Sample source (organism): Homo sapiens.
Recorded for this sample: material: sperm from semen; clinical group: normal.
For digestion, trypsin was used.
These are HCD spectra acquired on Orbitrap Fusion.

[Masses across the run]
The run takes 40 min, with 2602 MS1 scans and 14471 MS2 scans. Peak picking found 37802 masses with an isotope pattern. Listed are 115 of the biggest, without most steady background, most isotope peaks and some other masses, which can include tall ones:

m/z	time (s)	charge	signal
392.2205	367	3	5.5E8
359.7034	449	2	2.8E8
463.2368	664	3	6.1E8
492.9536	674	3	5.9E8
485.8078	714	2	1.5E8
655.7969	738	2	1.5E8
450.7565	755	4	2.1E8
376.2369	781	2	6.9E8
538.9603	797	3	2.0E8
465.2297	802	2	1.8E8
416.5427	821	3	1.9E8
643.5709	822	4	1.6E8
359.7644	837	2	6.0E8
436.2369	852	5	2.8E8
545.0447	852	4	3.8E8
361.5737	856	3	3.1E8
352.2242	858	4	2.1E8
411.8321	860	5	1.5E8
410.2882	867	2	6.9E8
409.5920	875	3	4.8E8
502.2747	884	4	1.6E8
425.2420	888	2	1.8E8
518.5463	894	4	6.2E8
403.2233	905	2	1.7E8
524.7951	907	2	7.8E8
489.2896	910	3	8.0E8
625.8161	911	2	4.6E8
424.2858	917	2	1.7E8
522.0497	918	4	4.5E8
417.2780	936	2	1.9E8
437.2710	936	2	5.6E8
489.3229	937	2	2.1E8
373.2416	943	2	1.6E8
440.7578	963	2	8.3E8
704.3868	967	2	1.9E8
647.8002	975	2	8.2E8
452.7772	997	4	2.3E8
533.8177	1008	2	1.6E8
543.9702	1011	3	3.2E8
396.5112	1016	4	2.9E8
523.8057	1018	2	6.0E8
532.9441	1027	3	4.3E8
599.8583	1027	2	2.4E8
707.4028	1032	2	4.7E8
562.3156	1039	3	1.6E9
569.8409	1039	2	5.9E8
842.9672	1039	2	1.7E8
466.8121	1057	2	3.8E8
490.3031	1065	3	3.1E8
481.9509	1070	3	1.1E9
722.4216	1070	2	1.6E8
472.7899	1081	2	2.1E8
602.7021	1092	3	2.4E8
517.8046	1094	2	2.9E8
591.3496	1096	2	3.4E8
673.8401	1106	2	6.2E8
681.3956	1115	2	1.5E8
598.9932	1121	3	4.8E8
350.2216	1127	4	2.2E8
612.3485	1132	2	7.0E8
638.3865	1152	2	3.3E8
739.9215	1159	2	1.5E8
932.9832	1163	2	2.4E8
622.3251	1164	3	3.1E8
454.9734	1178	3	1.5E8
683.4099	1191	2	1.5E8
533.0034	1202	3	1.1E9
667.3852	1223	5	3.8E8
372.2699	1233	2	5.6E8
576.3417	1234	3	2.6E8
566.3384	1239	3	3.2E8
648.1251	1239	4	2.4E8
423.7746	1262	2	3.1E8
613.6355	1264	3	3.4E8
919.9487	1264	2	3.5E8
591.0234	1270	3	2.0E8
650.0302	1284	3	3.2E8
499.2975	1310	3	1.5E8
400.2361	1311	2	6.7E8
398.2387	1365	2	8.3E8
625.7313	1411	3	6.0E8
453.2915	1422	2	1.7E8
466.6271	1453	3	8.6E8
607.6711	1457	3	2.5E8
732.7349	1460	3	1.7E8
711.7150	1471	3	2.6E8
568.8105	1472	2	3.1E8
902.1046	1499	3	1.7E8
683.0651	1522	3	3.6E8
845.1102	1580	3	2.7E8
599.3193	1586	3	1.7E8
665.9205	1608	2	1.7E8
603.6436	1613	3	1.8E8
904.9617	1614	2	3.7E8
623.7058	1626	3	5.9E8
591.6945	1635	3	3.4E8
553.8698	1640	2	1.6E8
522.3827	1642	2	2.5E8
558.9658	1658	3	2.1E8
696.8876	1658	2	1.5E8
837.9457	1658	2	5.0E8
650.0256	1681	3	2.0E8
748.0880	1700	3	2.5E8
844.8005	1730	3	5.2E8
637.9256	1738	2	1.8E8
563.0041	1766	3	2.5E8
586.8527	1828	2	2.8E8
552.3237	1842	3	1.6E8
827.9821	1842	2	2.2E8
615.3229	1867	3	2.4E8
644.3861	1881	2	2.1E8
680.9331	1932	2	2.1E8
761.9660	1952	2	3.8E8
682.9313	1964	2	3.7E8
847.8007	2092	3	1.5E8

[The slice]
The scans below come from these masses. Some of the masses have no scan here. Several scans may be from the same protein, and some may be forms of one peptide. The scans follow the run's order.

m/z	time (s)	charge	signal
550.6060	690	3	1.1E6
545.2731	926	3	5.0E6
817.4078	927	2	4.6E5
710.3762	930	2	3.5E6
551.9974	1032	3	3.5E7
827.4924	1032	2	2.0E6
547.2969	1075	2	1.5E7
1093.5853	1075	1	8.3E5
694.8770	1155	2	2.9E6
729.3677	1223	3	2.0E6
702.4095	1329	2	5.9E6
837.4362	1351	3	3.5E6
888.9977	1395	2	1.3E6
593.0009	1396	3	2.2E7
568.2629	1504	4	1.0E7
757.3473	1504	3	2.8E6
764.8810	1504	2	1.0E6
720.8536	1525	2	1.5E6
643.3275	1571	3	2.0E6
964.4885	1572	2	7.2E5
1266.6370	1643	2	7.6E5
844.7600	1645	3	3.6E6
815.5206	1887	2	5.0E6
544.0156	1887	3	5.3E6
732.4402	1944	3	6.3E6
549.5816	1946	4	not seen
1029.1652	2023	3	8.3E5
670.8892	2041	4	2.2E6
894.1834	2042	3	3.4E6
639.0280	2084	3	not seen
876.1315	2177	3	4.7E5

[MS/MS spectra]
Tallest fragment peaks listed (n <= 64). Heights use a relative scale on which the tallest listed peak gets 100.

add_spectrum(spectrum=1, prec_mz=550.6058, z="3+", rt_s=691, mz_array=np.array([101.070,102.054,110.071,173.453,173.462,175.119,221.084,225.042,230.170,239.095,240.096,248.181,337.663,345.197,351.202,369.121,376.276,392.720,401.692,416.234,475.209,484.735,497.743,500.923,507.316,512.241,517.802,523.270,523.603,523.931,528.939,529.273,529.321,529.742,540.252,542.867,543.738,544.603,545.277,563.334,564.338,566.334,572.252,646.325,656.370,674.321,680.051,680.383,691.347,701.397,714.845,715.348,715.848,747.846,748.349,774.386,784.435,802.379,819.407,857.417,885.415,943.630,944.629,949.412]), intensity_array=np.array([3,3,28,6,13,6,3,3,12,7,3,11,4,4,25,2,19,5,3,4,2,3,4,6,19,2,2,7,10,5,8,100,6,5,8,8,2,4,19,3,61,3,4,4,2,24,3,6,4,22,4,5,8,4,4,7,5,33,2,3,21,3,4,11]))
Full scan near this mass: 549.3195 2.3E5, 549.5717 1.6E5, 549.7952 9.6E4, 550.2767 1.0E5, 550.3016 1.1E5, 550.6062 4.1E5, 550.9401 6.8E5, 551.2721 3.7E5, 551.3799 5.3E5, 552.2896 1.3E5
Matched peaks: 101.070 immonium Q; 102.054 immonium E; 110.071 immonium H; 230.170 cleaved tag; 345.197 b1; 351.202 y4^2; 376.276 y1; 416.234 b2; 507.316 y2; 529.273 p-CH4SO^3; 543.738 b7^2; 544.603 p-H2O^3; 545.277 b3; 564.338 y3; 572.252 b8^2; 646.325 a4; 674.321 b4; 701.397 y4; 774.386 a5; 784.435 y5-CH4SO; 802.379 b5; 885.415 b6-CH4SO; 949.412 b6
ID: [TMT6plex]-DAEEQM[Oxidation]HGMK[TMT6plex]
Estimated confidence: high
Other possibilities: none

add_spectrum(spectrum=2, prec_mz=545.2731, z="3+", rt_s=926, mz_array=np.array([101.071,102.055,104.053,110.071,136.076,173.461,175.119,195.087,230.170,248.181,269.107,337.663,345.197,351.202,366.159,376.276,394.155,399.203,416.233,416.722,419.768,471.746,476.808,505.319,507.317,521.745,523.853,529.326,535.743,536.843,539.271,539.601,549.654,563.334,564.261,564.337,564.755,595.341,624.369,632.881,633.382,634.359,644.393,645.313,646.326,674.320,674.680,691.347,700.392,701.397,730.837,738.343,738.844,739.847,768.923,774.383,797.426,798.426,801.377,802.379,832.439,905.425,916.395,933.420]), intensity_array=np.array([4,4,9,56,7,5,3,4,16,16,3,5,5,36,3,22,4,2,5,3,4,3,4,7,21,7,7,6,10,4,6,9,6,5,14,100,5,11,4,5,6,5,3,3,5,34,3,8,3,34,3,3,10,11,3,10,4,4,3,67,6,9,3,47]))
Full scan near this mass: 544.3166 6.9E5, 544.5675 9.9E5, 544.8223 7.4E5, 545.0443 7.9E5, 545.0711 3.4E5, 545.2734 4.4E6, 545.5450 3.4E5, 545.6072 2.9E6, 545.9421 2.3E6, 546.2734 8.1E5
Against scan 1, the neutral mass is about 16.00 Da lighter. The peaks in common include that scan's b2, b4, b5, y1, y2, y3, y4 and y4^2. Shifted by that mass, divided by the ion's charge: that scan's b6 to 933.420, b7^2 to 535.743.
Matched peaks: 101.071 immonium Q; 102.055 immonium E; 104.053 immonium M; 110.071 immonium H; 195.087 internal HG; 230.170 cleaved tag; 269.107 internal MH; 345.197 b1; 351.202 y4^2; 376.276 y1; 416.233 b2; 416.722 y5^2; 507.317 y2; 535.743 b7^2; 539.271 p-H2O^3; 539.601 p-NH3^3; 564.337 y3; 645.313 y9^2; 646.326 a4; 674.320 b4; 701.397 y4; 774.383 a5; 802.379 b5; 832.439 y5; 905.425 a6; 916.395 b6-NH3; 933.420 b6
ID: [TMT6plex]-DAEEQMHGMK[TMT6plex]
Estimated confidence: high
Other possibilities: none

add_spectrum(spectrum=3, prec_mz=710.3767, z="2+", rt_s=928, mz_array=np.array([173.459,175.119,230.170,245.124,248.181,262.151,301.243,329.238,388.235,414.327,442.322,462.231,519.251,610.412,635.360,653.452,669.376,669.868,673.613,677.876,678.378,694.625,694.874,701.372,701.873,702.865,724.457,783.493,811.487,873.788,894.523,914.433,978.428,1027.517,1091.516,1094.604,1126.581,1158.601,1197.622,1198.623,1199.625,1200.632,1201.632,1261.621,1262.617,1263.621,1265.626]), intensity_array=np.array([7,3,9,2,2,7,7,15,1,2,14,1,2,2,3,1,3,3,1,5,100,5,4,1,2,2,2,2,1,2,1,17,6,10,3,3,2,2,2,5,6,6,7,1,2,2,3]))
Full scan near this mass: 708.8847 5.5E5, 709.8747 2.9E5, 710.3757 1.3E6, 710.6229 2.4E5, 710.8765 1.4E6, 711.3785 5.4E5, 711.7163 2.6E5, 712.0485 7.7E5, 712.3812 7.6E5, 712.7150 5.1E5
Matched peaks: 175.119 y1; 230.170 cleaved tag; 245.124 y2-NH3; 262.151 y2; 301.243 a1; 329.238 b1; 414.327 a2; 442.322 b2; 462.231 y4; 610.412 b4; 678.378 p-CH4SO^2; 701.372 p-H2O^2; 701.873 p-H2O^2 iso1; 724.457 b5; 783.493 a6; 811.487 b6; 894.523 b7-CH4SO; 914.433 y9-CH4SO; 978.428 y9; 1027.517 y10-CH4SO; 1091.516 y10; 1094.604 b9-CH4SO; 1158.601 b9
ID: [TMT6plex]-VLPANSM[Oxidation]AESR
Estimated confidence: high
Other possibilities: none

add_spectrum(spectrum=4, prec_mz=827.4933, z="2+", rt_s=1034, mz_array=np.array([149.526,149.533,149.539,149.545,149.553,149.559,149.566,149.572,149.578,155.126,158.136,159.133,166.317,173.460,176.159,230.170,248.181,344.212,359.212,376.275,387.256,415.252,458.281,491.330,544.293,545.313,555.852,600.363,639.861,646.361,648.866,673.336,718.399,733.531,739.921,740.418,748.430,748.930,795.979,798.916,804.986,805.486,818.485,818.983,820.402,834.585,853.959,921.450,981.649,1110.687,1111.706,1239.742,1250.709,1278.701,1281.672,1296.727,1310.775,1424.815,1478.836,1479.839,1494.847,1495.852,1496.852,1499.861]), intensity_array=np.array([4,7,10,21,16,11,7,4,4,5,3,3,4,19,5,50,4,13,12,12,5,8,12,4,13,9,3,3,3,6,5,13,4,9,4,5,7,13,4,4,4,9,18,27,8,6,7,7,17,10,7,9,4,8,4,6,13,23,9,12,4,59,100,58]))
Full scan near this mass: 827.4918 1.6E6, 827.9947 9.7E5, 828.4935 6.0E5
Matched peaks: 230.170 cleaved tag; 344.212 b1; 376.275 y1; 387.256 a2; 415.252 b2; 491.330 y4^2; 544.293 b3; 555.852 y5^2; 639.861 b7^2; 673.336 b4; 733.531 y2; 818.485 p-H2O^2; 818.983 p-NH3^2; 820.402 b5; 834.585 y3; 921.450 b6; 981.649 y4; 1110.687 y5; 1239.742 y6; 1250.709 a7; 1278.701 b7; 1310.775 y7
ID: [TMT6plex]-NAEEFTK[TMT6plex]K[TMT6plex]
Estimated confidence: high
Other possibilities: none

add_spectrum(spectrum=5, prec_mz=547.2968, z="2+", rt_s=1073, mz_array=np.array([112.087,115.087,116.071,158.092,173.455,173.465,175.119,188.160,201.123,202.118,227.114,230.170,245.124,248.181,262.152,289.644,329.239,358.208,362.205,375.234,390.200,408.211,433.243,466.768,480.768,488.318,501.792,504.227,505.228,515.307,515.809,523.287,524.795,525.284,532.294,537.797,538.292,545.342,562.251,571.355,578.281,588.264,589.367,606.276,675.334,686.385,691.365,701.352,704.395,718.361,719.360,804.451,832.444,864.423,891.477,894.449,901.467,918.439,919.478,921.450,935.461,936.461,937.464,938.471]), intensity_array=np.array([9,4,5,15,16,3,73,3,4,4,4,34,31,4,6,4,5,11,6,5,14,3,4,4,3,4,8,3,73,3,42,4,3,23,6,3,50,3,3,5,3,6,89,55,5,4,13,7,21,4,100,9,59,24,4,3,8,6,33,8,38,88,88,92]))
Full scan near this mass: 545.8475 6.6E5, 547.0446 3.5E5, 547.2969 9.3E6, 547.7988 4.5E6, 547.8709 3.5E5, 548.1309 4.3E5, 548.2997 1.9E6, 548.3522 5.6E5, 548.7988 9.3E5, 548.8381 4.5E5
Matched peaks: 112.087 immonium R-NH3; 158.092 y1-NH3; 175.119 y1; 201.123 internal LS; 230.170 cleaved tag; 245.124 y2-NH3; 262.152 y2; 358.208 y3-NH3; 362.205 a1; 375.234 y3; 390.200 b1; 488.318 y4; 505.228 b2; 538.292 p-H2O^2; 571.355 y5-H2O; 578.281 a3; 588.264 b3-H2O; 589.367 y5; 606.276 b3; 686.385 y6-H2O; 691.365 a4; 701.352 b4-H2O; 704.395 y6; 719.360 b4; 804.451 a5; 832.444 b5; 891.477 a6; 901.467 b6-H2O; 919.478 b6
ID: [TMT6plex]-C[Carbamidomethyl]DTLLSR
Estimated confidence: high
Other possibilities: none

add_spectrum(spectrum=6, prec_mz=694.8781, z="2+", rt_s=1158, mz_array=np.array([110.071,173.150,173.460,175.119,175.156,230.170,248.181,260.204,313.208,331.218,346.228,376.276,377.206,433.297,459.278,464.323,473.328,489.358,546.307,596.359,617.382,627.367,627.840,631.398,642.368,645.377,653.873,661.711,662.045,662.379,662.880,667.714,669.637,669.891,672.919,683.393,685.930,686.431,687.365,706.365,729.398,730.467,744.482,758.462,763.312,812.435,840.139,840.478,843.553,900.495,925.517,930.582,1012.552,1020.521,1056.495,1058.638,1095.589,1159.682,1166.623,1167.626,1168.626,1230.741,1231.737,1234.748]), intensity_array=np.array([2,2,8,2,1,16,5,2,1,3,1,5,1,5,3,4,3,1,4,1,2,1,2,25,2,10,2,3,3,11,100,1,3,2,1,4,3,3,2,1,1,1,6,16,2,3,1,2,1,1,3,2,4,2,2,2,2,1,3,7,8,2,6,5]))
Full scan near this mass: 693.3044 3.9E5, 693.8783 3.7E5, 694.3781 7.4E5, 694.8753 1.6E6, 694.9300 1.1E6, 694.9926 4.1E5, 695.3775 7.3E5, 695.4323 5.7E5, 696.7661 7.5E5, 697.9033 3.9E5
Matched peaks: 230.170 cleaved tag; 376.276 y1; 377.206 b1; 433.297 y2; 596.359 y3; 642.368 b4-CH4SO; 662.880 p-CH4SO^2; 683.393 y4; 706.365 b4; 729.398 b5-CH4SO; 812.435 y5; 925.517 y6; 1012.552 y7
ID: [TMT6plex]-M[Oxidation]SLESYGK[TMT6plex]
Estimated confidence: fairly high
Other possibilities: none
Likely co-fragmented peptide: [TMT6plex]-TQSVIPTGK[TMT6plex], 2+, precursor 694.93. Ions: 459.278 b2; 546.307 b3; 631.398 y4; 645.377 b4; 744.482 y5; 758.462 b5; 843.553 y6; 930.582 y7; 1058.638 y8

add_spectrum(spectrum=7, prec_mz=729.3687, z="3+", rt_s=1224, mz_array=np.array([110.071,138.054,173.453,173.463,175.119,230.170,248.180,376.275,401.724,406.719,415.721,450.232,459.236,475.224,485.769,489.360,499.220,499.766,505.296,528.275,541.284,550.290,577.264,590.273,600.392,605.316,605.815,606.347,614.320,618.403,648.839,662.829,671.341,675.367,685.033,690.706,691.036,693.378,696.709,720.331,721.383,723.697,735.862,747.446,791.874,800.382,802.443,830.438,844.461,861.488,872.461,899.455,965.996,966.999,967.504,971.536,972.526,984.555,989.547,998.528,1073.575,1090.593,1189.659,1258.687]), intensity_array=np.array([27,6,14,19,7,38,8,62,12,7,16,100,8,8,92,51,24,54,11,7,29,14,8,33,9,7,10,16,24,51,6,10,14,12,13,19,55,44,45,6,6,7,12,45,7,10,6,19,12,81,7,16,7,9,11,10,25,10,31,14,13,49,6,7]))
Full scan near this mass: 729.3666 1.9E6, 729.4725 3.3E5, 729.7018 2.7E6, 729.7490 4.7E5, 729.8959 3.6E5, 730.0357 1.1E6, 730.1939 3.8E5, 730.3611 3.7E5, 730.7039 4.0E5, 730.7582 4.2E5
Matched peaks: none
ID: unknown

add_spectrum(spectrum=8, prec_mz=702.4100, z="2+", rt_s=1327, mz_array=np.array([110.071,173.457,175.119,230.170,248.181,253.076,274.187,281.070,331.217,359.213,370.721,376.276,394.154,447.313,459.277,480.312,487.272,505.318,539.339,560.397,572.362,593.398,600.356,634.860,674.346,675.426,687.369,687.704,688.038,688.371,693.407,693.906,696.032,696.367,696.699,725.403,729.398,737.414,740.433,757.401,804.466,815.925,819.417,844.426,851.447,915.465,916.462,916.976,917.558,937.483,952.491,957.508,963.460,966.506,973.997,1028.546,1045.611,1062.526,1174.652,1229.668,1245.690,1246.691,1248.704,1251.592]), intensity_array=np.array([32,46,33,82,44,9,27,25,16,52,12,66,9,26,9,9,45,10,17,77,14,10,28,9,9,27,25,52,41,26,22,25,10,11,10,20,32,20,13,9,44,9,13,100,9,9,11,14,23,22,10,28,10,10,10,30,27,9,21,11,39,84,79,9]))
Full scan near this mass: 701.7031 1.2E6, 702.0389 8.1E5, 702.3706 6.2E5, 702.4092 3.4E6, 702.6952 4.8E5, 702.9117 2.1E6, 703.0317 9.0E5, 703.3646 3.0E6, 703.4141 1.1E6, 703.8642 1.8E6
Matched peaks: 230.170 cleaved tag; 331.217 a1; 359.213 b1; 376.276 y1; 447.313 y2; 459.277 y6^2; 487.272 b2; 560.397 y3; 572.362 a3; 600.356 b3; 675.426 y4; 693.407 p-H2O^2; 693.906 p-H2O^2 iso1; 729.398 b4; 804.466 y5; 844.426 b5; 917.558 y6; 957.508 b6; 1028.546 b7; 1045.611 y7
ID: [TMT6plex]-EQIEDLAK[TMT6plex]
Estimated confidence: high
Other possibilities: none

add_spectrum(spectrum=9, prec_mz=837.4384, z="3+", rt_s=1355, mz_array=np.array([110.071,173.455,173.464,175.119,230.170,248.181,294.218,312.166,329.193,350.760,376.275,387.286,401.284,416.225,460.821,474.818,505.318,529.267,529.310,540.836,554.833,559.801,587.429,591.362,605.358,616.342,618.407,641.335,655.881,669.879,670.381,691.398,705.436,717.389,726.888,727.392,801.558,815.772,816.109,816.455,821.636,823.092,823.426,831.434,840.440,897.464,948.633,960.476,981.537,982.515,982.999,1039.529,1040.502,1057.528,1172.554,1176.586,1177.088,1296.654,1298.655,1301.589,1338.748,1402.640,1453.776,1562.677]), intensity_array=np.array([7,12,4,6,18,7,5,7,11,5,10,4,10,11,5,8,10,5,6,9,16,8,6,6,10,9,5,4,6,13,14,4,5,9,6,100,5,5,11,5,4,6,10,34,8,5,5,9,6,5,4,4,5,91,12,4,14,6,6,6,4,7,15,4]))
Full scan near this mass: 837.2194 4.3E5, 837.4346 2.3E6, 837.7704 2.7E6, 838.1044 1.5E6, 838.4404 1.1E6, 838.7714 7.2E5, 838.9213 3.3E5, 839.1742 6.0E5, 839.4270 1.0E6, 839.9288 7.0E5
Matched peaks: 175.119 y1; 230.170 cleaved tag; 294.218 b1^2; 312.166 y3-NH3; 329.193 y3; 350.760 b2^2; 401.284 b3^2; 416.225 y4; 474.818 b4^2; 529.267 y10^2; 529.310 y5; 554.833 b5^2; 587.429 b1; 605.358 b6^2; 616.342 y6; 669.879 b7^2; 670.381 b7^2 iso1; 717.389 y7; 727.392 b8^2; 801.558 b3; 831.434 y8; 840.440 b10^2; 897.464 b11^2; 948.633 b4; 960.476 y9; 1040.502 y10-NH3; 1057.528 y10; 1172.554 y11; 1301.589 y12; 1338.748 b7; 1402.640 y13; 1453.776 b8; 1562.677 y14
ID: [TMT6plex]-K[TMT6plex]LTFC[Carbamidomethyl]TEDPENTSISPGR
Estimated confidence: high
Other possibilities: none

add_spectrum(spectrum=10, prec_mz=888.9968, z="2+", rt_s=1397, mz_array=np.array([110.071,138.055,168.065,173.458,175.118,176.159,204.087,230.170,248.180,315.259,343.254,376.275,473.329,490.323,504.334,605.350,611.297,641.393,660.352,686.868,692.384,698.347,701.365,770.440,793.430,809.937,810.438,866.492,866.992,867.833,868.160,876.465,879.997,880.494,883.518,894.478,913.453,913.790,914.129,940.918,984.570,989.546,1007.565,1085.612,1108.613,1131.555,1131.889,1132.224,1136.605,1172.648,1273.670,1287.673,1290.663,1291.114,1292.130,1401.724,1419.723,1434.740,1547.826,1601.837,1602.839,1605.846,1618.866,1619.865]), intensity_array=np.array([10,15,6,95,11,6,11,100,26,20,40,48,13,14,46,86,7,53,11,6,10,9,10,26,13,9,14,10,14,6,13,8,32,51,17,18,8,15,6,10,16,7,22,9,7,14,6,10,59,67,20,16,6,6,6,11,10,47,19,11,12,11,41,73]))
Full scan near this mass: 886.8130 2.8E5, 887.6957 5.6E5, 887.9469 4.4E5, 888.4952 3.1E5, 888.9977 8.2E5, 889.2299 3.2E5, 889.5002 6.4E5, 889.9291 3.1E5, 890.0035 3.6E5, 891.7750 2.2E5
Matched peaks: 110.071 immonium H; 230.170 cleaved tag; 315.259 a1; 343.254 b1; 376.275 y1; 490.323 b2; 504.334 y2; 605.350 b3; 641.393 y3; 692.384 b4; 701.365 b10^2; 770.440 y4; 793.430 b5; 866.492 y5-NH3; 876.465 b6-H2O; 879.997 p-H2O^2; 880.494 p-NH3^2; 883.518 y5; 894.478 b6; 984.570 y6; 989.546 b7-H2O; 1007.565 b7; 1085.612 y7; 1108.613 a8; 1136.605 b8; 1172.648 y8; 1273.670 b9; 1287.673 y9; 1401.724 b10; 1434.740 y10
ID: [TMT6plex]-LFDSTTLEHQK[TMT6plex]
Estimated confidence: high
Other possibilities: none

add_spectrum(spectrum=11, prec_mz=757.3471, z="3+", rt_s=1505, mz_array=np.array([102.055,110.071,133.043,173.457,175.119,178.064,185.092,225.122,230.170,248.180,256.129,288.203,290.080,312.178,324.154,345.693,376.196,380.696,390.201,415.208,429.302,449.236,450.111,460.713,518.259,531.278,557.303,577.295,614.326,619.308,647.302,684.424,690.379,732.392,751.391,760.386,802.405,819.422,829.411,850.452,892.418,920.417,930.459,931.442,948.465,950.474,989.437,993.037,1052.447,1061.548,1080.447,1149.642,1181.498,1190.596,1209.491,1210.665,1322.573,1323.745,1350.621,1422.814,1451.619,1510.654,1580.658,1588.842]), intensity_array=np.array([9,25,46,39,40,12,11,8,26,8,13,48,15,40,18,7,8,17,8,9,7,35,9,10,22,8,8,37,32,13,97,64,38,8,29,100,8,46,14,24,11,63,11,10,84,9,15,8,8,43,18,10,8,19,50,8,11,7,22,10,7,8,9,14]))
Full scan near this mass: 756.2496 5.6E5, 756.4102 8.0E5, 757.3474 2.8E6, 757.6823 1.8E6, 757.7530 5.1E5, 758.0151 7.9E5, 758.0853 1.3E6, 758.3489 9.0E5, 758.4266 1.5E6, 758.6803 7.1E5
Matched peaks: 102.055 immonium E; 110.071 immonium H; 133.043 immonium C(cam); 175.119 y1; 225.122 y3^2; 230.170 cleaved tag; 290.080 internal C[Carbamidomethyl]E; 312.178 y2; 345.693 y5^2; 390.201 b1; 449.236 y3; 450.111 internal C[Carbamidomethyl]C[Carbamidomethyl]E; 518.259 b2; 531.278 y8^2; 577.295 y4; 619.308 a3; 647.302 b3; 690.379 y5; 732.392 a4; 760.386 b4; 819.422 y6; 892.418 a5; 920.417 b5; 930.459 y7-H2O; 931.442 y7-NH3; 948.465 y7; 1052.447 a6; 1061.548 y8; 1080.447 b6; 1181.498 a7; 1190.596 y9; 1209.491 b7; 1322.573 b8; 1350.621 y10; 1451.619 b9; 1510.654 y11; 1580.658 b10
ID: [TMT6plex]-C[Carbamidomethyl]QELC[Carbamidomethyl]C[Carbamidomethyl]ELEELQHHR
Estimated confidence: high
Other possibilities: none

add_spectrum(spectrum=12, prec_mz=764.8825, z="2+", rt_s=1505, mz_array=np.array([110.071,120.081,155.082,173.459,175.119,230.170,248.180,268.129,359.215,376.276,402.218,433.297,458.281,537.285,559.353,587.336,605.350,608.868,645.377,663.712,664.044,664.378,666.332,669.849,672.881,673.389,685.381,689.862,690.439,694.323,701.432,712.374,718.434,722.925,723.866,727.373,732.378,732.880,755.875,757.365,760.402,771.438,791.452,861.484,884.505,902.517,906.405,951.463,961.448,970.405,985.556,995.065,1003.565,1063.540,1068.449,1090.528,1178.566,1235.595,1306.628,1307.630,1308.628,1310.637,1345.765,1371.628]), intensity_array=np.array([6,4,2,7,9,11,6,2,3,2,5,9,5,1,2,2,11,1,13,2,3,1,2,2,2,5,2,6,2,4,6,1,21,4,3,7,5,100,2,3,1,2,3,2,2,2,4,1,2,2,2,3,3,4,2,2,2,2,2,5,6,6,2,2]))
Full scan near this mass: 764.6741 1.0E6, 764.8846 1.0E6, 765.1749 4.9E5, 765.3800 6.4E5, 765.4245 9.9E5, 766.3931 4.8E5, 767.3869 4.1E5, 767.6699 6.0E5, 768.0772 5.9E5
Matched peaks: 175.119 y1; 230.170 cleaved tag; 402.218 b2; 537.285 a3; 559.353 y5; 666.332 a4; 694.323 b4; 732.880 p-CH4SO^2; 755.875 p-H2O^2; 771.438 y7-CH4SO; 906.405 b6-CH4SO; 970.405 b6; 1063.540 y9-CH4SO; 1090.528 b8-CH4SO; 1178.566 y10-CH4SO
ID: [TMT6plex]-GDYEM[Oxidation]EIASLR
Estimated confidence: fairly high
Other possibilities: none

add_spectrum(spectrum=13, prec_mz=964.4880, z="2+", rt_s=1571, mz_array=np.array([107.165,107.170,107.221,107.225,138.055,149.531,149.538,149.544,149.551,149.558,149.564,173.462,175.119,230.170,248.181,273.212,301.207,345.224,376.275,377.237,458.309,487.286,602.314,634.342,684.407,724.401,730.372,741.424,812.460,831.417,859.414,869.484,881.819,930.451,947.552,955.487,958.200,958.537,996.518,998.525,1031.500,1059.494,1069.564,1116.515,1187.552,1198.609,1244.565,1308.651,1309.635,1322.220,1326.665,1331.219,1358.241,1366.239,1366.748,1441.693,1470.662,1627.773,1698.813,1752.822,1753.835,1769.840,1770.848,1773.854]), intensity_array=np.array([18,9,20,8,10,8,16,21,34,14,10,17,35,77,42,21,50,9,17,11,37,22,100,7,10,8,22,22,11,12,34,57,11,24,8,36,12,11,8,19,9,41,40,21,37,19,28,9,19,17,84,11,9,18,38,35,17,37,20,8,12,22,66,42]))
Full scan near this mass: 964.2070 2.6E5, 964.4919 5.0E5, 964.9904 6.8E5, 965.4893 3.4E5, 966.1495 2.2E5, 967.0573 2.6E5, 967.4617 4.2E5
Matched peaks: 175.119 y1; 230.170 cleaved tag; 273.212 a1; 301.207 b1; 345.224 y3; 458.309 y4; 487.286 b2; 602.314 b3; 684.407 y6; 724.401 y7-NH3; 730.372 b4; 741.424 y7; 812.460 y8; 831.417 a5; 859.414 b5; 869.484 y9; 930.451 b6; 955.487 p-H2O^2; 998.525 y10; 1031.500 a7; 1059.494 b7; 1069.564 y11; 1116.515 b8; 1187.552 b9; 1198.609 y12; 1244.565 b10; 1308.651 y13-H2O; 1309.635 y13-NH3; 1326.665 y13; 1441.693 y14; 1470.662 b12; 1627.773 y15
ID: [TMT6plex]-AWDQEAEGAGPELGLR
Estimated confidence: high
Other possibilities: none

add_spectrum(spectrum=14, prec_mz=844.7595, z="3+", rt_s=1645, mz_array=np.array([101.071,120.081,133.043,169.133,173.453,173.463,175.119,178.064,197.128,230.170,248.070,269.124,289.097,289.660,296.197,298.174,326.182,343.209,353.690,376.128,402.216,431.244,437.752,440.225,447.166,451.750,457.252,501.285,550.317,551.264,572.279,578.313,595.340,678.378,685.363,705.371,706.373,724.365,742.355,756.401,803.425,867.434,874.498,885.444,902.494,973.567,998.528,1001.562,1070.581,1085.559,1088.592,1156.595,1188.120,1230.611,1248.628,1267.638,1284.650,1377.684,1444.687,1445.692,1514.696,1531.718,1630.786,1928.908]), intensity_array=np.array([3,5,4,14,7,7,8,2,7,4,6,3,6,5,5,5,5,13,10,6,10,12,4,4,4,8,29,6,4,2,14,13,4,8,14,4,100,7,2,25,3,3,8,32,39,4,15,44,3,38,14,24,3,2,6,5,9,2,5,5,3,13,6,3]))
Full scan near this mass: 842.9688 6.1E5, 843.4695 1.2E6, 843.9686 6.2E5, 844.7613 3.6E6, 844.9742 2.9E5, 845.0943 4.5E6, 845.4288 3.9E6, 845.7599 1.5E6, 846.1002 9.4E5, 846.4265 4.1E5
Matched peaks: 101.071 immonium Q; 120.081 immonium F; 133.043 immonium C(cam); 169.133 internal PV-CO; 175.119 y1; 197.128 internal PV; 230.170 cleaved tag; 248.070 internal SC[Carbamidomethyl]; 289.097 internal C[Carbamidomethyl]Q; 296.197 internal PVV; 326.182 y3-NH3; 343.209 y3; 376.128 internal SC[Carbamidomethyl]Q; 431.244 b2; 440.225 y4-NH3; 447.166 internal SC[Carbamidomethyl]QA; 457.252 y4; 550.317 a3; 572.279 y5; 578.313 b3; 678.378 a4; 685.363 y6; 706.373 b4; 756.401 y7; 803.425 b5; 867.434 y8-H2O; 874.498 a6; 885.444 y8; 902.494 b6; 973.567 a7; 998.528 y9; 1001.562 b7; 1070.581 b8-H2O; 1085.559 y10; 1088.592 b8; 1156.595 y11; 1230.611 b9-H2O; 1248.628 b9; 1267.638 y12-NH3; 1284.650 y12; 1444.687 y13; 1445.692 y13 iso1; 1514.696 y14-NH3; 1531.718 y14; 1630.786 y15
ID: [TMT6plex]-SNFQPVVSC[Carbamidomethyl]QASLEALDNPAR
Estimated confidence: high
Other possibilities: none

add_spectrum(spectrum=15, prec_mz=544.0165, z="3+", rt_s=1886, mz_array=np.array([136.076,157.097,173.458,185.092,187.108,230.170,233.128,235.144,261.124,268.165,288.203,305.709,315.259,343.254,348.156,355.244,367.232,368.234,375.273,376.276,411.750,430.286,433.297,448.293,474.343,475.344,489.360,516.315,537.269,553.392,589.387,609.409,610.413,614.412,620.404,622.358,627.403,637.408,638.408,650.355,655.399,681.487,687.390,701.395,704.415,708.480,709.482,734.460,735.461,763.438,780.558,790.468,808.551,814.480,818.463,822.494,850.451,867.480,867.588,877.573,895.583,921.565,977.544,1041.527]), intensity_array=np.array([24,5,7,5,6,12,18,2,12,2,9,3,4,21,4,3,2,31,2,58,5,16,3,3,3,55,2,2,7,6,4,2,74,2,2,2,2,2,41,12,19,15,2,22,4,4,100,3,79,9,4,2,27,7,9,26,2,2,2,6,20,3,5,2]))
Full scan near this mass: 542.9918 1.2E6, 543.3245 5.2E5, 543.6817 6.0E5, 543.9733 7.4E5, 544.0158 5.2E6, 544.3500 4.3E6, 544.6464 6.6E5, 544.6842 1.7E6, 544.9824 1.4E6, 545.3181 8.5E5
Matched peaks: 136.076 immonium Y; 157.097 internal GV; 185.092 internal SP; 187.108 internal VS; 230.170 cleaved tag; 233.128 internal PY-CO; 261.124 internal PY; 268.165 internal PLG; 315.259 a1; 343.254 b1; 348.156 internal SPY; 367.232 internal PLGV; 368.234 y4^2; 376.276 y1; 411.750 y5^2; 475.344 y2; 553.392 b3; 610.413 b4; 638.408 y3; 681.487 a5; 709.482 b5; 735.461 y4; 780.558 a6; 808.551 b6; 822.494 y5; 867.588 a7; 877.573 b7-H2O; 895.583 b7; 921.565 y6
ID: [TMT6plex]-LPLGVVSPYVK[TMT6plex]
Estimated confidence: high
Other possibilities: none
Likely co-fragmented peptide: [TMT6plex]-SIPQYLGQLDIR, 3+, precursor 544.65. Ions: 288.203 y2; 430.286 b2; 516.315 y4; 655.399 b4; 701.395 y6; 814.480 y7; 818.463 b5; 977.544 y8

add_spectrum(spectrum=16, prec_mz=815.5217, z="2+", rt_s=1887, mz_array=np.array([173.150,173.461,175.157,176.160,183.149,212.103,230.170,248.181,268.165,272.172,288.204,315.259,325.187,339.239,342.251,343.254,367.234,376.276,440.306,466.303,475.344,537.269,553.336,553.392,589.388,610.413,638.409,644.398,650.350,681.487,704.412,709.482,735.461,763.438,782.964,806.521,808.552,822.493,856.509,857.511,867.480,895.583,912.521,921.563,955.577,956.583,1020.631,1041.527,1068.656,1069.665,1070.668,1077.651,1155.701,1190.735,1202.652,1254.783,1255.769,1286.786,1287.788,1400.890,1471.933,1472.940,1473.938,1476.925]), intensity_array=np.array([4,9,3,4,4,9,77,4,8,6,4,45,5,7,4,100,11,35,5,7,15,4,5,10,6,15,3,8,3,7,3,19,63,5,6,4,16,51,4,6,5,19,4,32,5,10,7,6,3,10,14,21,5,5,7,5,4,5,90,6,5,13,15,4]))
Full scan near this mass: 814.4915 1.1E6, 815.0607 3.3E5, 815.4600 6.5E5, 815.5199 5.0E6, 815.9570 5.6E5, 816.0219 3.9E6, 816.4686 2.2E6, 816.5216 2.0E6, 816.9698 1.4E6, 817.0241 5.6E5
The same neutral mass as scan 15, in a different charge state and at about the same time. Shared peaks include scan 15's b6, b7, y1, y2, y3, y4, y5 and y6.
Matched peaks: 230.170 cleaved tag; 268.165 internal PLG; 315.259 a1; 343.254 b1; 367.234 internal PLGV; 376.276 y1; 440.306 b2; 466.303 internal PLGVV; 475.344 y2; 553.336 internal PLGVVS; 553.392 b3; 610.413 b4; 638.409 y3; 644.398 y10^2; 681.487 a5; 709.482 b5; 735.461 y4; 806.521 p-H2O^2; 808.552 b6; 822.493 y5; 895.583 b7; 921.563 y6; 1020.631 y7; 1077.651 y8; 1155.701 b9; 1190.735 y9; 1287.788 y10
ID: [TMT6plex]-LPLGVVSPYVK[TMT6plex]
Estimated confidence: high
Other possibilities: none

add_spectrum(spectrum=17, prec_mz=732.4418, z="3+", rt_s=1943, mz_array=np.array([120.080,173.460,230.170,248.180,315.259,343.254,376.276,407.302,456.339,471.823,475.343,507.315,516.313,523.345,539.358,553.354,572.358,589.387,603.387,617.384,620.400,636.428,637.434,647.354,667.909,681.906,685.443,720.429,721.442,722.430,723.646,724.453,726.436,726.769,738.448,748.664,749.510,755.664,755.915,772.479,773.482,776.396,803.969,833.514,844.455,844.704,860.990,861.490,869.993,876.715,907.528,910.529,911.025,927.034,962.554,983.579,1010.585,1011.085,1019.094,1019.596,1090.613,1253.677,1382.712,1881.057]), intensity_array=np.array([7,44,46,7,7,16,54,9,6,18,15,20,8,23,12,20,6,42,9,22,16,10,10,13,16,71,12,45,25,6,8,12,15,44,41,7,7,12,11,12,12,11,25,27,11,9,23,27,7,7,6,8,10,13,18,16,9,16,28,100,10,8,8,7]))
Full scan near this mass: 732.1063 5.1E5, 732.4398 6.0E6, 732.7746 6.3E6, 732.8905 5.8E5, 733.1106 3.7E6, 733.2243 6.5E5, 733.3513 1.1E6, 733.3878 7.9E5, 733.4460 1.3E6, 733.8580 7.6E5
Matched peaks: 230.170 cleaved tag; 315.259 a1; 343.254 b1; 376.276 y1; 407.302 b3^2; 456.339 b2; 471.823 b4^2; 475.343 y2; 553.354 b5^2; 572.358 y3-NH3; 589.387 y3; 617.384 b6^2; 681.906 b7^2; 720.429 y4; 726.436 p-H2O^3; 726.769 p-NH3^3; 738.448 b8^2; 803.969 b9^2; 833.514 y5; 860.990 b10^2; 861.490 y10-H2O^2; 910.529 b11^2; 911.025 b11^2 iso1; 927.034 y11^2; 962.554 y6; 1090.613 y7; 1253.677 y8; 1382.712 y9
ID: [TMT6plex]-LLK[TMT6plex]EYQELMNVK[TMT6plex]
Estimated confidence: high
Other possibilities: none

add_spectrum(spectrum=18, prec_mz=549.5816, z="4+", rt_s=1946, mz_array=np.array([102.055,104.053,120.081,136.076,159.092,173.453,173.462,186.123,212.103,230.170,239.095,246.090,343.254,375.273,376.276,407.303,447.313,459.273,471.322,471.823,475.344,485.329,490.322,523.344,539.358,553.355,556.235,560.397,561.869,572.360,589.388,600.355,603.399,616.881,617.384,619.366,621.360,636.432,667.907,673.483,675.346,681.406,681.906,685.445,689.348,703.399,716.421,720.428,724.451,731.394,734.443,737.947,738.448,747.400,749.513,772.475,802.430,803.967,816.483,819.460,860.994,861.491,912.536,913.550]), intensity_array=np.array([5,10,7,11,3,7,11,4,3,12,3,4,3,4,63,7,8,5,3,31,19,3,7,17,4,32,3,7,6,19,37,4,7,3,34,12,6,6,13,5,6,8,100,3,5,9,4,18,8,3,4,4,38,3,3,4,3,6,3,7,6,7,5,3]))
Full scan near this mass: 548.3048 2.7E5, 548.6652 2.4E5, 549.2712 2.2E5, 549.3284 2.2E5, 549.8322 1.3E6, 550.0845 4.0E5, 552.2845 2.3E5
The same neutral mass as scan 17, at another charge and at about the same time. Shared peaks include that scan's b7^2, b8^2, b9^2, b10^2, y1, y2, y3 and y4.
Matched peaks: 102.055 immonium E; 104.053 immonium M; 136.076 immonium Y; 230.170 cleaved tag; 246.090 internal MN; 343.254 b1; 376.276 y1; 407.303 b3^2; 471.823 b4^2; 475.344 y2; 553.355 b5^2; 572.360 y3-NH3; 589.388 y3; 617.384 b6^2; 681.906 b7^2; 703.399 y4-NH3; 720.428 y4; 738.448 b8^2; 803.967 b9^2; 816.483 y5-NH3; 860.994 b10^2; 861.491 y10-H2O^2
ID: [TMT6plex]-LLK[TMT6plex]EYQELMNVK[TMT6plex]
Estimated confidence: high
Other possibilities: none
Likely co-fragmented peptide: [TMT6plex]-FIEPPVLNMK[TMT6plex], 3+, precursor 549.33. Ions: 490.322 b2; 619.366 b3; 621.360 y3; 716.421 b4; 734.443 y4; 912.536 b6

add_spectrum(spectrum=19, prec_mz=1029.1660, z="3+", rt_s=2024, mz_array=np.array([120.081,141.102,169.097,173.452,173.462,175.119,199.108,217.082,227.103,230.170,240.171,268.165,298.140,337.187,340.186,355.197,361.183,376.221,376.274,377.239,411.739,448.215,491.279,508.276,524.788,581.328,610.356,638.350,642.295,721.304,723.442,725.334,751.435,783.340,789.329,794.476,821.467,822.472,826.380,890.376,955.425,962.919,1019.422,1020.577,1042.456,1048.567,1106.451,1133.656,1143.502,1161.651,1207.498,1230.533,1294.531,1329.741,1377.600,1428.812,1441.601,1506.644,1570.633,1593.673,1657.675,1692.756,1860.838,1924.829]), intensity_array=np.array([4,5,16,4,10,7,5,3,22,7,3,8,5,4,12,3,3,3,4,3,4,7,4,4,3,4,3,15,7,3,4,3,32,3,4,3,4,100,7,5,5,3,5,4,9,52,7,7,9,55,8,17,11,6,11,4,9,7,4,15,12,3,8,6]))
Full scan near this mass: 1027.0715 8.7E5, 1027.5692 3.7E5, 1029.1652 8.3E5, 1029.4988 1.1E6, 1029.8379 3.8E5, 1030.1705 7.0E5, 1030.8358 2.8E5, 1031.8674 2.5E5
Matched peaks: 120.081 immonium F; 141.102 internal AP-CO; 169.097 internal AP; 175.119 y1; 199.108 internal PE-CO; 217.082 internal SE; 227.103 internal PE; 230.170 cleaved tag; 268.165 internal PAV; 298.140 internal APE; 340.186 internal PEL; 355.197 internal PAVS; 361.183 y3; 377.239 b1; 448.215 y4; 491.279 b2; 508.276 internal PELPA; 610.356 a3; 638.350 b3; 642.295 y6; 721.304 y13^2; 723.442 a4; 725.334 y7-CH4SO; 751.435 b4; 789.329 y7; 794.476 a5; 822.472 b5; 826.380 y8-CH4SO; 890.376 y8; 955.425 y9-CH4SO; 962.919 y18^2; 1019.422 y9; 1020.577 a7; 1042.456 y10-CH4SO; 1048.567 b7; 1106.451 y10; 1133.656 a8; 1143.502 y11-CH4SO; 1161.651 b8; 1207.498 y11; 1230.533 y12-CH4SO; 1294.531 y12; 1329.741 b10; 1377.600 y13-CH4SO; 1428.812 b11; 1441.601 y13; 1506.644 y14-CH4SO; 1570.633 y14; 1593.673 y15-CH4SO; 1657.675 y15; 1692.756 y16-CH4SO; 1860.838 y18-CH4SO; 1924.829 y18
ID: [TMT6plex]-FNFLAPELPAVSEFSTSETM[Oxidation]GHSADR
Estimated confidence: high
Other possibilities: none

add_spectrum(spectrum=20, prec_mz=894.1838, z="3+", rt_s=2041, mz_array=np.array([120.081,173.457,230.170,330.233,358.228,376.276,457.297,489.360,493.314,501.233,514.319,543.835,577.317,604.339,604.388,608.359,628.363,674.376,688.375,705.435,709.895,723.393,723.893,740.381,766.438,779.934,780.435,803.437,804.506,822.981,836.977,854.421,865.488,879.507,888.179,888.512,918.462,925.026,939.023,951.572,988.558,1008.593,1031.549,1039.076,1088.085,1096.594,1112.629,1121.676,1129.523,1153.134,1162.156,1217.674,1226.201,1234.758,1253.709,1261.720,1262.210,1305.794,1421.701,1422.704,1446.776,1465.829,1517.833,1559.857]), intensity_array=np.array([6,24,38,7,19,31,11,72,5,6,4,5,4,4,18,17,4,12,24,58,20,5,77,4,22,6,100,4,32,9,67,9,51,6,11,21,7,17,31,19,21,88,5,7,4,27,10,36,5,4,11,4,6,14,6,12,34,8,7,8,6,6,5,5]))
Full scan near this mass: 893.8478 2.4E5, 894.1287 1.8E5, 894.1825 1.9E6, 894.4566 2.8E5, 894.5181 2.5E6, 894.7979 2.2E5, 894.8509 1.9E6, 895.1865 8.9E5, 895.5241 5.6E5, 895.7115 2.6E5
Matched peaks: 120.081 immonium F; 230.170 cleaved tag; 330.233 a1; 358.228 b1; 376.276 y1; 457.297 b2; 489.360 y2; 493.314 b5^2; 514.319 b3; 543.835 b6^2; 604.388 y3; 608.359 b7^2; 628.363 b4; 688.375 b8^2; 705.435 y4; 723.893 b9^2; 780.435 b10^2; 804.506 y5; 836.977 b11^2; 865.488 b12^2; 888.179 p-H2O^3; 888.512 p-NH3^3; 939.023 b13^2; 951.572 y6; 988.558 b14^2; 1008.593 y7; 1039.076 b15^2; 1088.085 b16-NH3^2; 1096.594 b16^2; 1112.629 y16^2; 1121.676 y8; 1153.134 b17^2; 1162.156 y17^2; 1234.758 y9; 1305.794 y10; 1446.776 b9; 1465.829 y11; 1559.857 b10
ID: [TMT6plex]-QVGNK[TMT6plex]TEC[Carbamidomethyl]ALLGFVTDLK[TMT6plex]
Estimated confidence: high
Other possibilities: none

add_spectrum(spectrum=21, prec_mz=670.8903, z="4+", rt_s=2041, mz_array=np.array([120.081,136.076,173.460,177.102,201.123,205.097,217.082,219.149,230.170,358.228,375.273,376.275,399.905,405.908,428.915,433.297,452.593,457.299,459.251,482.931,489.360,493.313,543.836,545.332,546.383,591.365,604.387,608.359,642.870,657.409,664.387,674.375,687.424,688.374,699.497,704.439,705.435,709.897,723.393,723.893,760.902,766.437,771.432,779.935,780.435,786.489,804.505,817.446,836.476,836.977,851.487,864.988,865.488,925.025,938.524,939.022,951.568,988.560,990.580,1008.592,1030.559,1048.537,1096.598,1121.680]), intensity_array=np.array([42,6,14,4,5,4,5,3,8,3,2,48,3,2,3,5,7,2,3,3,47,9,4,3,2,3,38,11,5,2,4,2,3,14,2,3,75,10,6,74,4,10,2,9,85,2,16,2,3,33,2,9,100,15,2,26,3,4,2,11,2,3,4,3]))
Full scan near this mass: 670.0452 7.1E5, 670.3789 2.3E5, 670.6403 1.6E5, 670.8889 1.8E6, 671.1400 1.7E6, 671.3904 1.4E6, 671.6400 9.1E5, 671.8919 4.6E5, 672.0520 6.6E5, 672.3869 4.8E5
The same neutral mass as scan 20, at another charge and at about the same time. The peaks in common include scan 20's y1, y2, y3, y4, y5, y6, y7 and y8.
Matched peaks: 120.081 immonium F; 177.102 internal GF-CO; 201.123 internal VT; 205.097 internal GF; 217.082 internal TD; 230.170 cleaved tag; 358.228 b1; 376.275 y1; 457.299 b2; 489.360 y2; 493.313 b5^2; 543.836 b6^2; 604.387 y3; 608.359 b7^2; 687.424 y4-H2O; 688.374 b8^2; 705.435 y4; 723.893 b9^2; 771.432 b10-H2O^2; 780.435 b10^2; 786.489 y5-H2O; 804.505 y5; 836.977 b11^2; 865.488 b12^2; 939.022 b13^2; 951.568 y6; 988.560 b14^2; 990.580 y7-H2O; 1008.592 y7; 1030.559 b15-NH3^2; 1096.598 b16^2; 1121.680 y8
ID: [TMT6plex]-QVGNK[TMT6plex]TEC[Carbamidomethyl]ALLGFVTDLK[TMT6plex]
Estimated confidence: high
Other possibilities: none

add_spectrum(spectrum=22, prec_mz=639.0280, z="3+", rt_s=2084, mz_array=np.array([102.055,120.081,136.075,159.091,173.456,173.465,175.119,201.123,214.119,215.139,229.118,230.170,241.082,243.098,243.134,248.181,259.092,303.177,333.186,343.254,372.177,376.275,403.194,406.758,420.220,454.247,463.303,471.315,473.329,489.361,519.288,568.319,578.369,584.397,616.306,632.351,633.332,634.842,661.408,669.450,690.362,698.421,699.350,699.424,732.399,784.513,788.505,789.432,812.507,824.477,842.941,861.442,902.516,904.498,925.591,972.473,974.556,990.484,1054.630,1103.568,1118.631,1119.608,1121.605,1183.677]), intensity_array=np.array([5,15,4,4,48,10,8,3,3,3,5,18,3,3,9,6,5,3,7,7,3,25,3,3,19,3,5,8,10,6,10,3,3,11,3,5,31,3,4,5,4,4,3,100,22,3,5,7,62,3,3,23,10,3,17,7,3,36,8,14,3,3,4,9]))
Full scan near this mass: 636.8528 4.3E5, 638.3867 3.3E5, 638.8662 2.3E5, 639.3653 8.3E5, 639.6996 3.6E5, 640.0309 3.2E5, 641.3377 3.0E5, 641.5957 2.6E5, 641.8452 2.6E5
Matched peaks: 102.055 immonium E; 175.119 y1; 201.123 internal LD-CO; 214.119 internal VN; 215.139 internal LE-CO; 229.118 internal LD; 230.170 cleaved tag; 241.082 internal EE-H2O; 243.134 internal LE; 259.092 internal EE; 333.186 y3; 343.254 b1; 372.177 internal LEE; 403.194 y4-NH3; 420.220 y4; 471.315 b3; 519.288 y5; 584.397 b4; 616.306 y6-NH3; 633.332 y6; 699.424 b5; 732.399 y7; 784.513 a6; 812.507 b6; 861.442 y8; 925.591 b7; 972.473 y9-H2O; 990.484 y9; 1054.630 b8; 1103.568 y10; 1183.677 b9
ID: [TMT6plex]-LGALDILEEVNVSGTR
Estimated confidence: high
Other possibilities: none

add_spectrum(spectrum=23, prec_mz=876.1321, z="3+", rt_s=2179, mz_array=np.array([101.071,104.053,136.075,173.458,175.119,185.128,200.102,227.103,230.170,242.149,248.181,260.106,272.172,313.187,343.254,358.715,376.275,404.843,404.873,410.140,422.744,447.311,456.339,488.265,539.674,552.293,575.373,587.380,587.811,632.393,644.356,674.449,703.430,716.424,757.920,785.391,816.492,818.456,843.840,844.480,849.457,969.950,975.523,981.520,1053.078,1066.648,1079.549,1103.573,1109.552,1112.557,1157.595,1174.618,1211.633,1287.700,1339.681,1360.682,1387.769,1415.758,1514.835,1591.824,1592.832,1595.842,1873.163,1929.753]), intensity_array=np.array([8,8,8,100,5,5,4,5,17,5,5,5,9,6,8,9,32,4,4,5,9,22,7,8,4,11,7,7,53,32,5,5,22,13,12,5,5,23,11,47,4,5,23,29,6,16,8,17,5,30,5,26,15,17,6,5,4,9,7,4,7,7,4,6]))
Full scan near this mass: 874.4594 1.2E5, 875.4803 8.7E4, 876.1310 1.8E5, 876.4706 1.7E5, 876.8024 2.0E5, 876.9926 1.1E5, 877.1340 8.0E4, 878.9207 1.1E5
Matched peaks: 101.071 immonium Q; 104.053 immonium M; 136.075 immonium Y; 185.128 internal AL; 200.102 internal QA; 230.170 cleaved tag; 242.149 internal LQ; 260.106 internal QM; 313.187 internal QAL; 343.254 b1; 376.275 y1; 410.140 internal MYD; 447.311 y2; 456.339 b2; 575.373 y3; 587.380 b3; 632.393 y4; 703.430 y5; 716.424 b4; 818.456 y6; 844.480 b5; 975.523 b6; 981.520 y7; 1103.573 b7; 1112.557 y8; 1157.595 b8-NH3; 1174.618 b8; 1211.633 y9; 1287.700 b9; 1339.681 y10; 1387.769 a10; 1415.758 b10; 1514.835 b11
ID: [TMT6plex]-LLMEQMQALQVMYDAGQAK[TMT6plex]
Estimated confidence: high
Other possibilities: none

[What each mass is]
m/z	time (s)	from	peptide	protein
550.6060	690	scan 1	[TMT6plex]-DAEEQM[Oxidation]HGMK[TMT6plex]	CCDC136
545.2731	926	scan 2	[TMT6plex]-DAEEQMHGMK[TMT6plex]	CCDC136
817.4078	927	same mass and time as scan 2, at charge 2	[TMT6plex]-DAEEQMHGMK[TMT6plex]	CCDC136
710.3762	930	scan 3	[TMT6plex]-VLPANSM[Oxidation]AESR	ATP2B4
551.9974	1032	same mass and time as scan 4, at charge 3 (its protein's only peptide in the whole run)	[TMT6plex]-NAEEFTK[TMT6plex]K[TMT6plex]	UBE2L3 (or a close relative) (rests on one peptide)
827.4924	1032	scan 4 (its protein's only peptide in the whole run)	[TMT6plex]-NAEEFTK[TMT6plex]K[TMT6plex]	UBE2L3 (or a close relative) (rests on one peptide)
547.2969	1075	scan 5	[TMT6plex]-C[Carbamidomethyl]DTLLSR	CCDC136
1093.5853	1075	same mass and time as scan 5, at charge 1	[TMT6plex]-C[Carbamidomethyl]DTLLSR	CCDC136
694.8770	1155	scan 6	[TMT6plex]-M[Oxidation]SLESYGK[TMT6plex]	CCDC136
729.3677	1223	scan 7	unknown	-
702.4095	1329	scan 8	[TMT6plex]-EQIEDLAK[TMT6plex]	ARMC3
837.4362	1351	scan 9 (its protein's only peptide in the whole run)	[TMT6plex]-K[TMT6plex]LTFC[Carbamidomethyl]TEDPENTSISPGR	LIPG (rests on one peptide)
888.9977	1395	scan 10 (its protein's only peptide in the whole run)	[TMT6plex]-LFDSTTLEHQK[TMT6plex]	EIF3I (rests on one peptide)
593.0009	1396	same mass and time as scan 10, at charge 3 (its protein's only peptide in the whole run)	[TMT6plex]-LFDSTTLEHQK[TMT6plex]	EIF3I (rests on one peptide)
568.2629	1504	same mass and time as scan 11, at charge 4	[TMT6plex]-C[Carbamidomethyl]QELC[Carbamidomethyl]C[Carbamidomethyl]ELEELQHHR	CCDC136
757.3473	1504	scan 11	[TMT6plex]-C[Carbamidomethyl]QELC[Carbamidomethyl]C[Carbamidomethyl]ELEELQHHR	CCDC136
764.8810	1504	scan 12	[TMT6plex]-GDYEM[Oxidation]EIASLR	CCDC136
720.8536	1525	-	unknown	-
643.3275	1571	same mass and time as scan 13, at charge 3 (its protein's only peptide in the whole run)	[TMT6plex]-AWDQEAEGAGPELGLR	ALDH16A1 (rests on one peptide)
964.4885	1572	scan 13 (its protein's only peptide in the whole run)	[TMT6plex]-AWDQEAEGAGPELGLR	ALDH16A1 (rests on one peptide)
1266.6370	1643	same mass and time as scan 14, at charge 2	[TMT6plex]-SNFQPVVSC[Carbamidomethyl]QASLEALDNPAR	SAXO4
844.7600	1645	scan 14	[TMT6plex]-SNFQPVVSC[Carbamidomethyl]QASLEALDNPAR	SAXO4
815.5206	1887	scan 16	[TMT6plex]-LPLGVVSPYVK[TMT6plex]	SAXO4
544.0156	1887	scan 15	[TMT6plex]-LPLGVVSPYVK[TMT6plex]	SAXO4
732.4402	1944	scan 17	[TMT6plex]-LLK[TMT6plex]EYQELMNVK[TMT6plex]	KRT6A (or a close relative), a contaminant
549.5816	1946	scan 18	[TMT6plex]-LLK[TMT6plex]EYQELMNVK[TMT6plex]	KRT6A (or a close relative), a contaminant
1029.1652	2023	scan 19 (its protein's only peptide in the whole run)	[TMT6plex]-FNFLAPELPAVSEFSTSETM[Oxidation]GHSADR	HADHB (rests on one peptide)
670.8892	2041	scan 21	[TMT6plex]-QVGNK[TMT6plex]TEC[Carbamidomethyl]ALLGFVTDLK[TMT6plex]	ATP2B4
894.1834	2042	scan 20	[TMT6plex]-QVGNK[TMT6plex]TEC[Carbamidomethyl]ALLGFVTDLK[TMT6plex]	ATP2B4
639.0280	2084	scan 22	[TMT6plex]-LGALDILEEVNVSGTR	ARMC3
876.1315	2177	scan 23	[TMT6plex]-LLMEQMQALQVMYDAGQAK[TMT6plex]	CCDC136

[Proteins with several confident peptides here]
- Scans 1, 2, 5, 6, 11, 12 and 23: 6 peptides of Coiled-coil domain-containing protein 136 (CCDC136, Q96JN2). These scans cover residues 190-200, 305-314, 317-331, 536-542, 680-698 and 739-746 of its 1154 residues.
- Scans 3, 20 and 21: 2 peptides of Plasma membrane calcium-transporting ATPase 4 (ATP2B4, P23634). These scans cover residues 8-18 and 530-547 of its 1241 residues.
- Scans 8 and 22: 2 peptides of Armadillo repeat-containing protein 3 (ARMC3, Q5W041). These scans cover residues 520-535 and 742-749 of its 872 residues.
- Scans 14, 15 and 16: 2 peptides of Stabilizer of axonemal microtubules 4 (SAXO4, Q7Z5V6). These scans cover residues 5-15 and 55-75 of its 425 residues.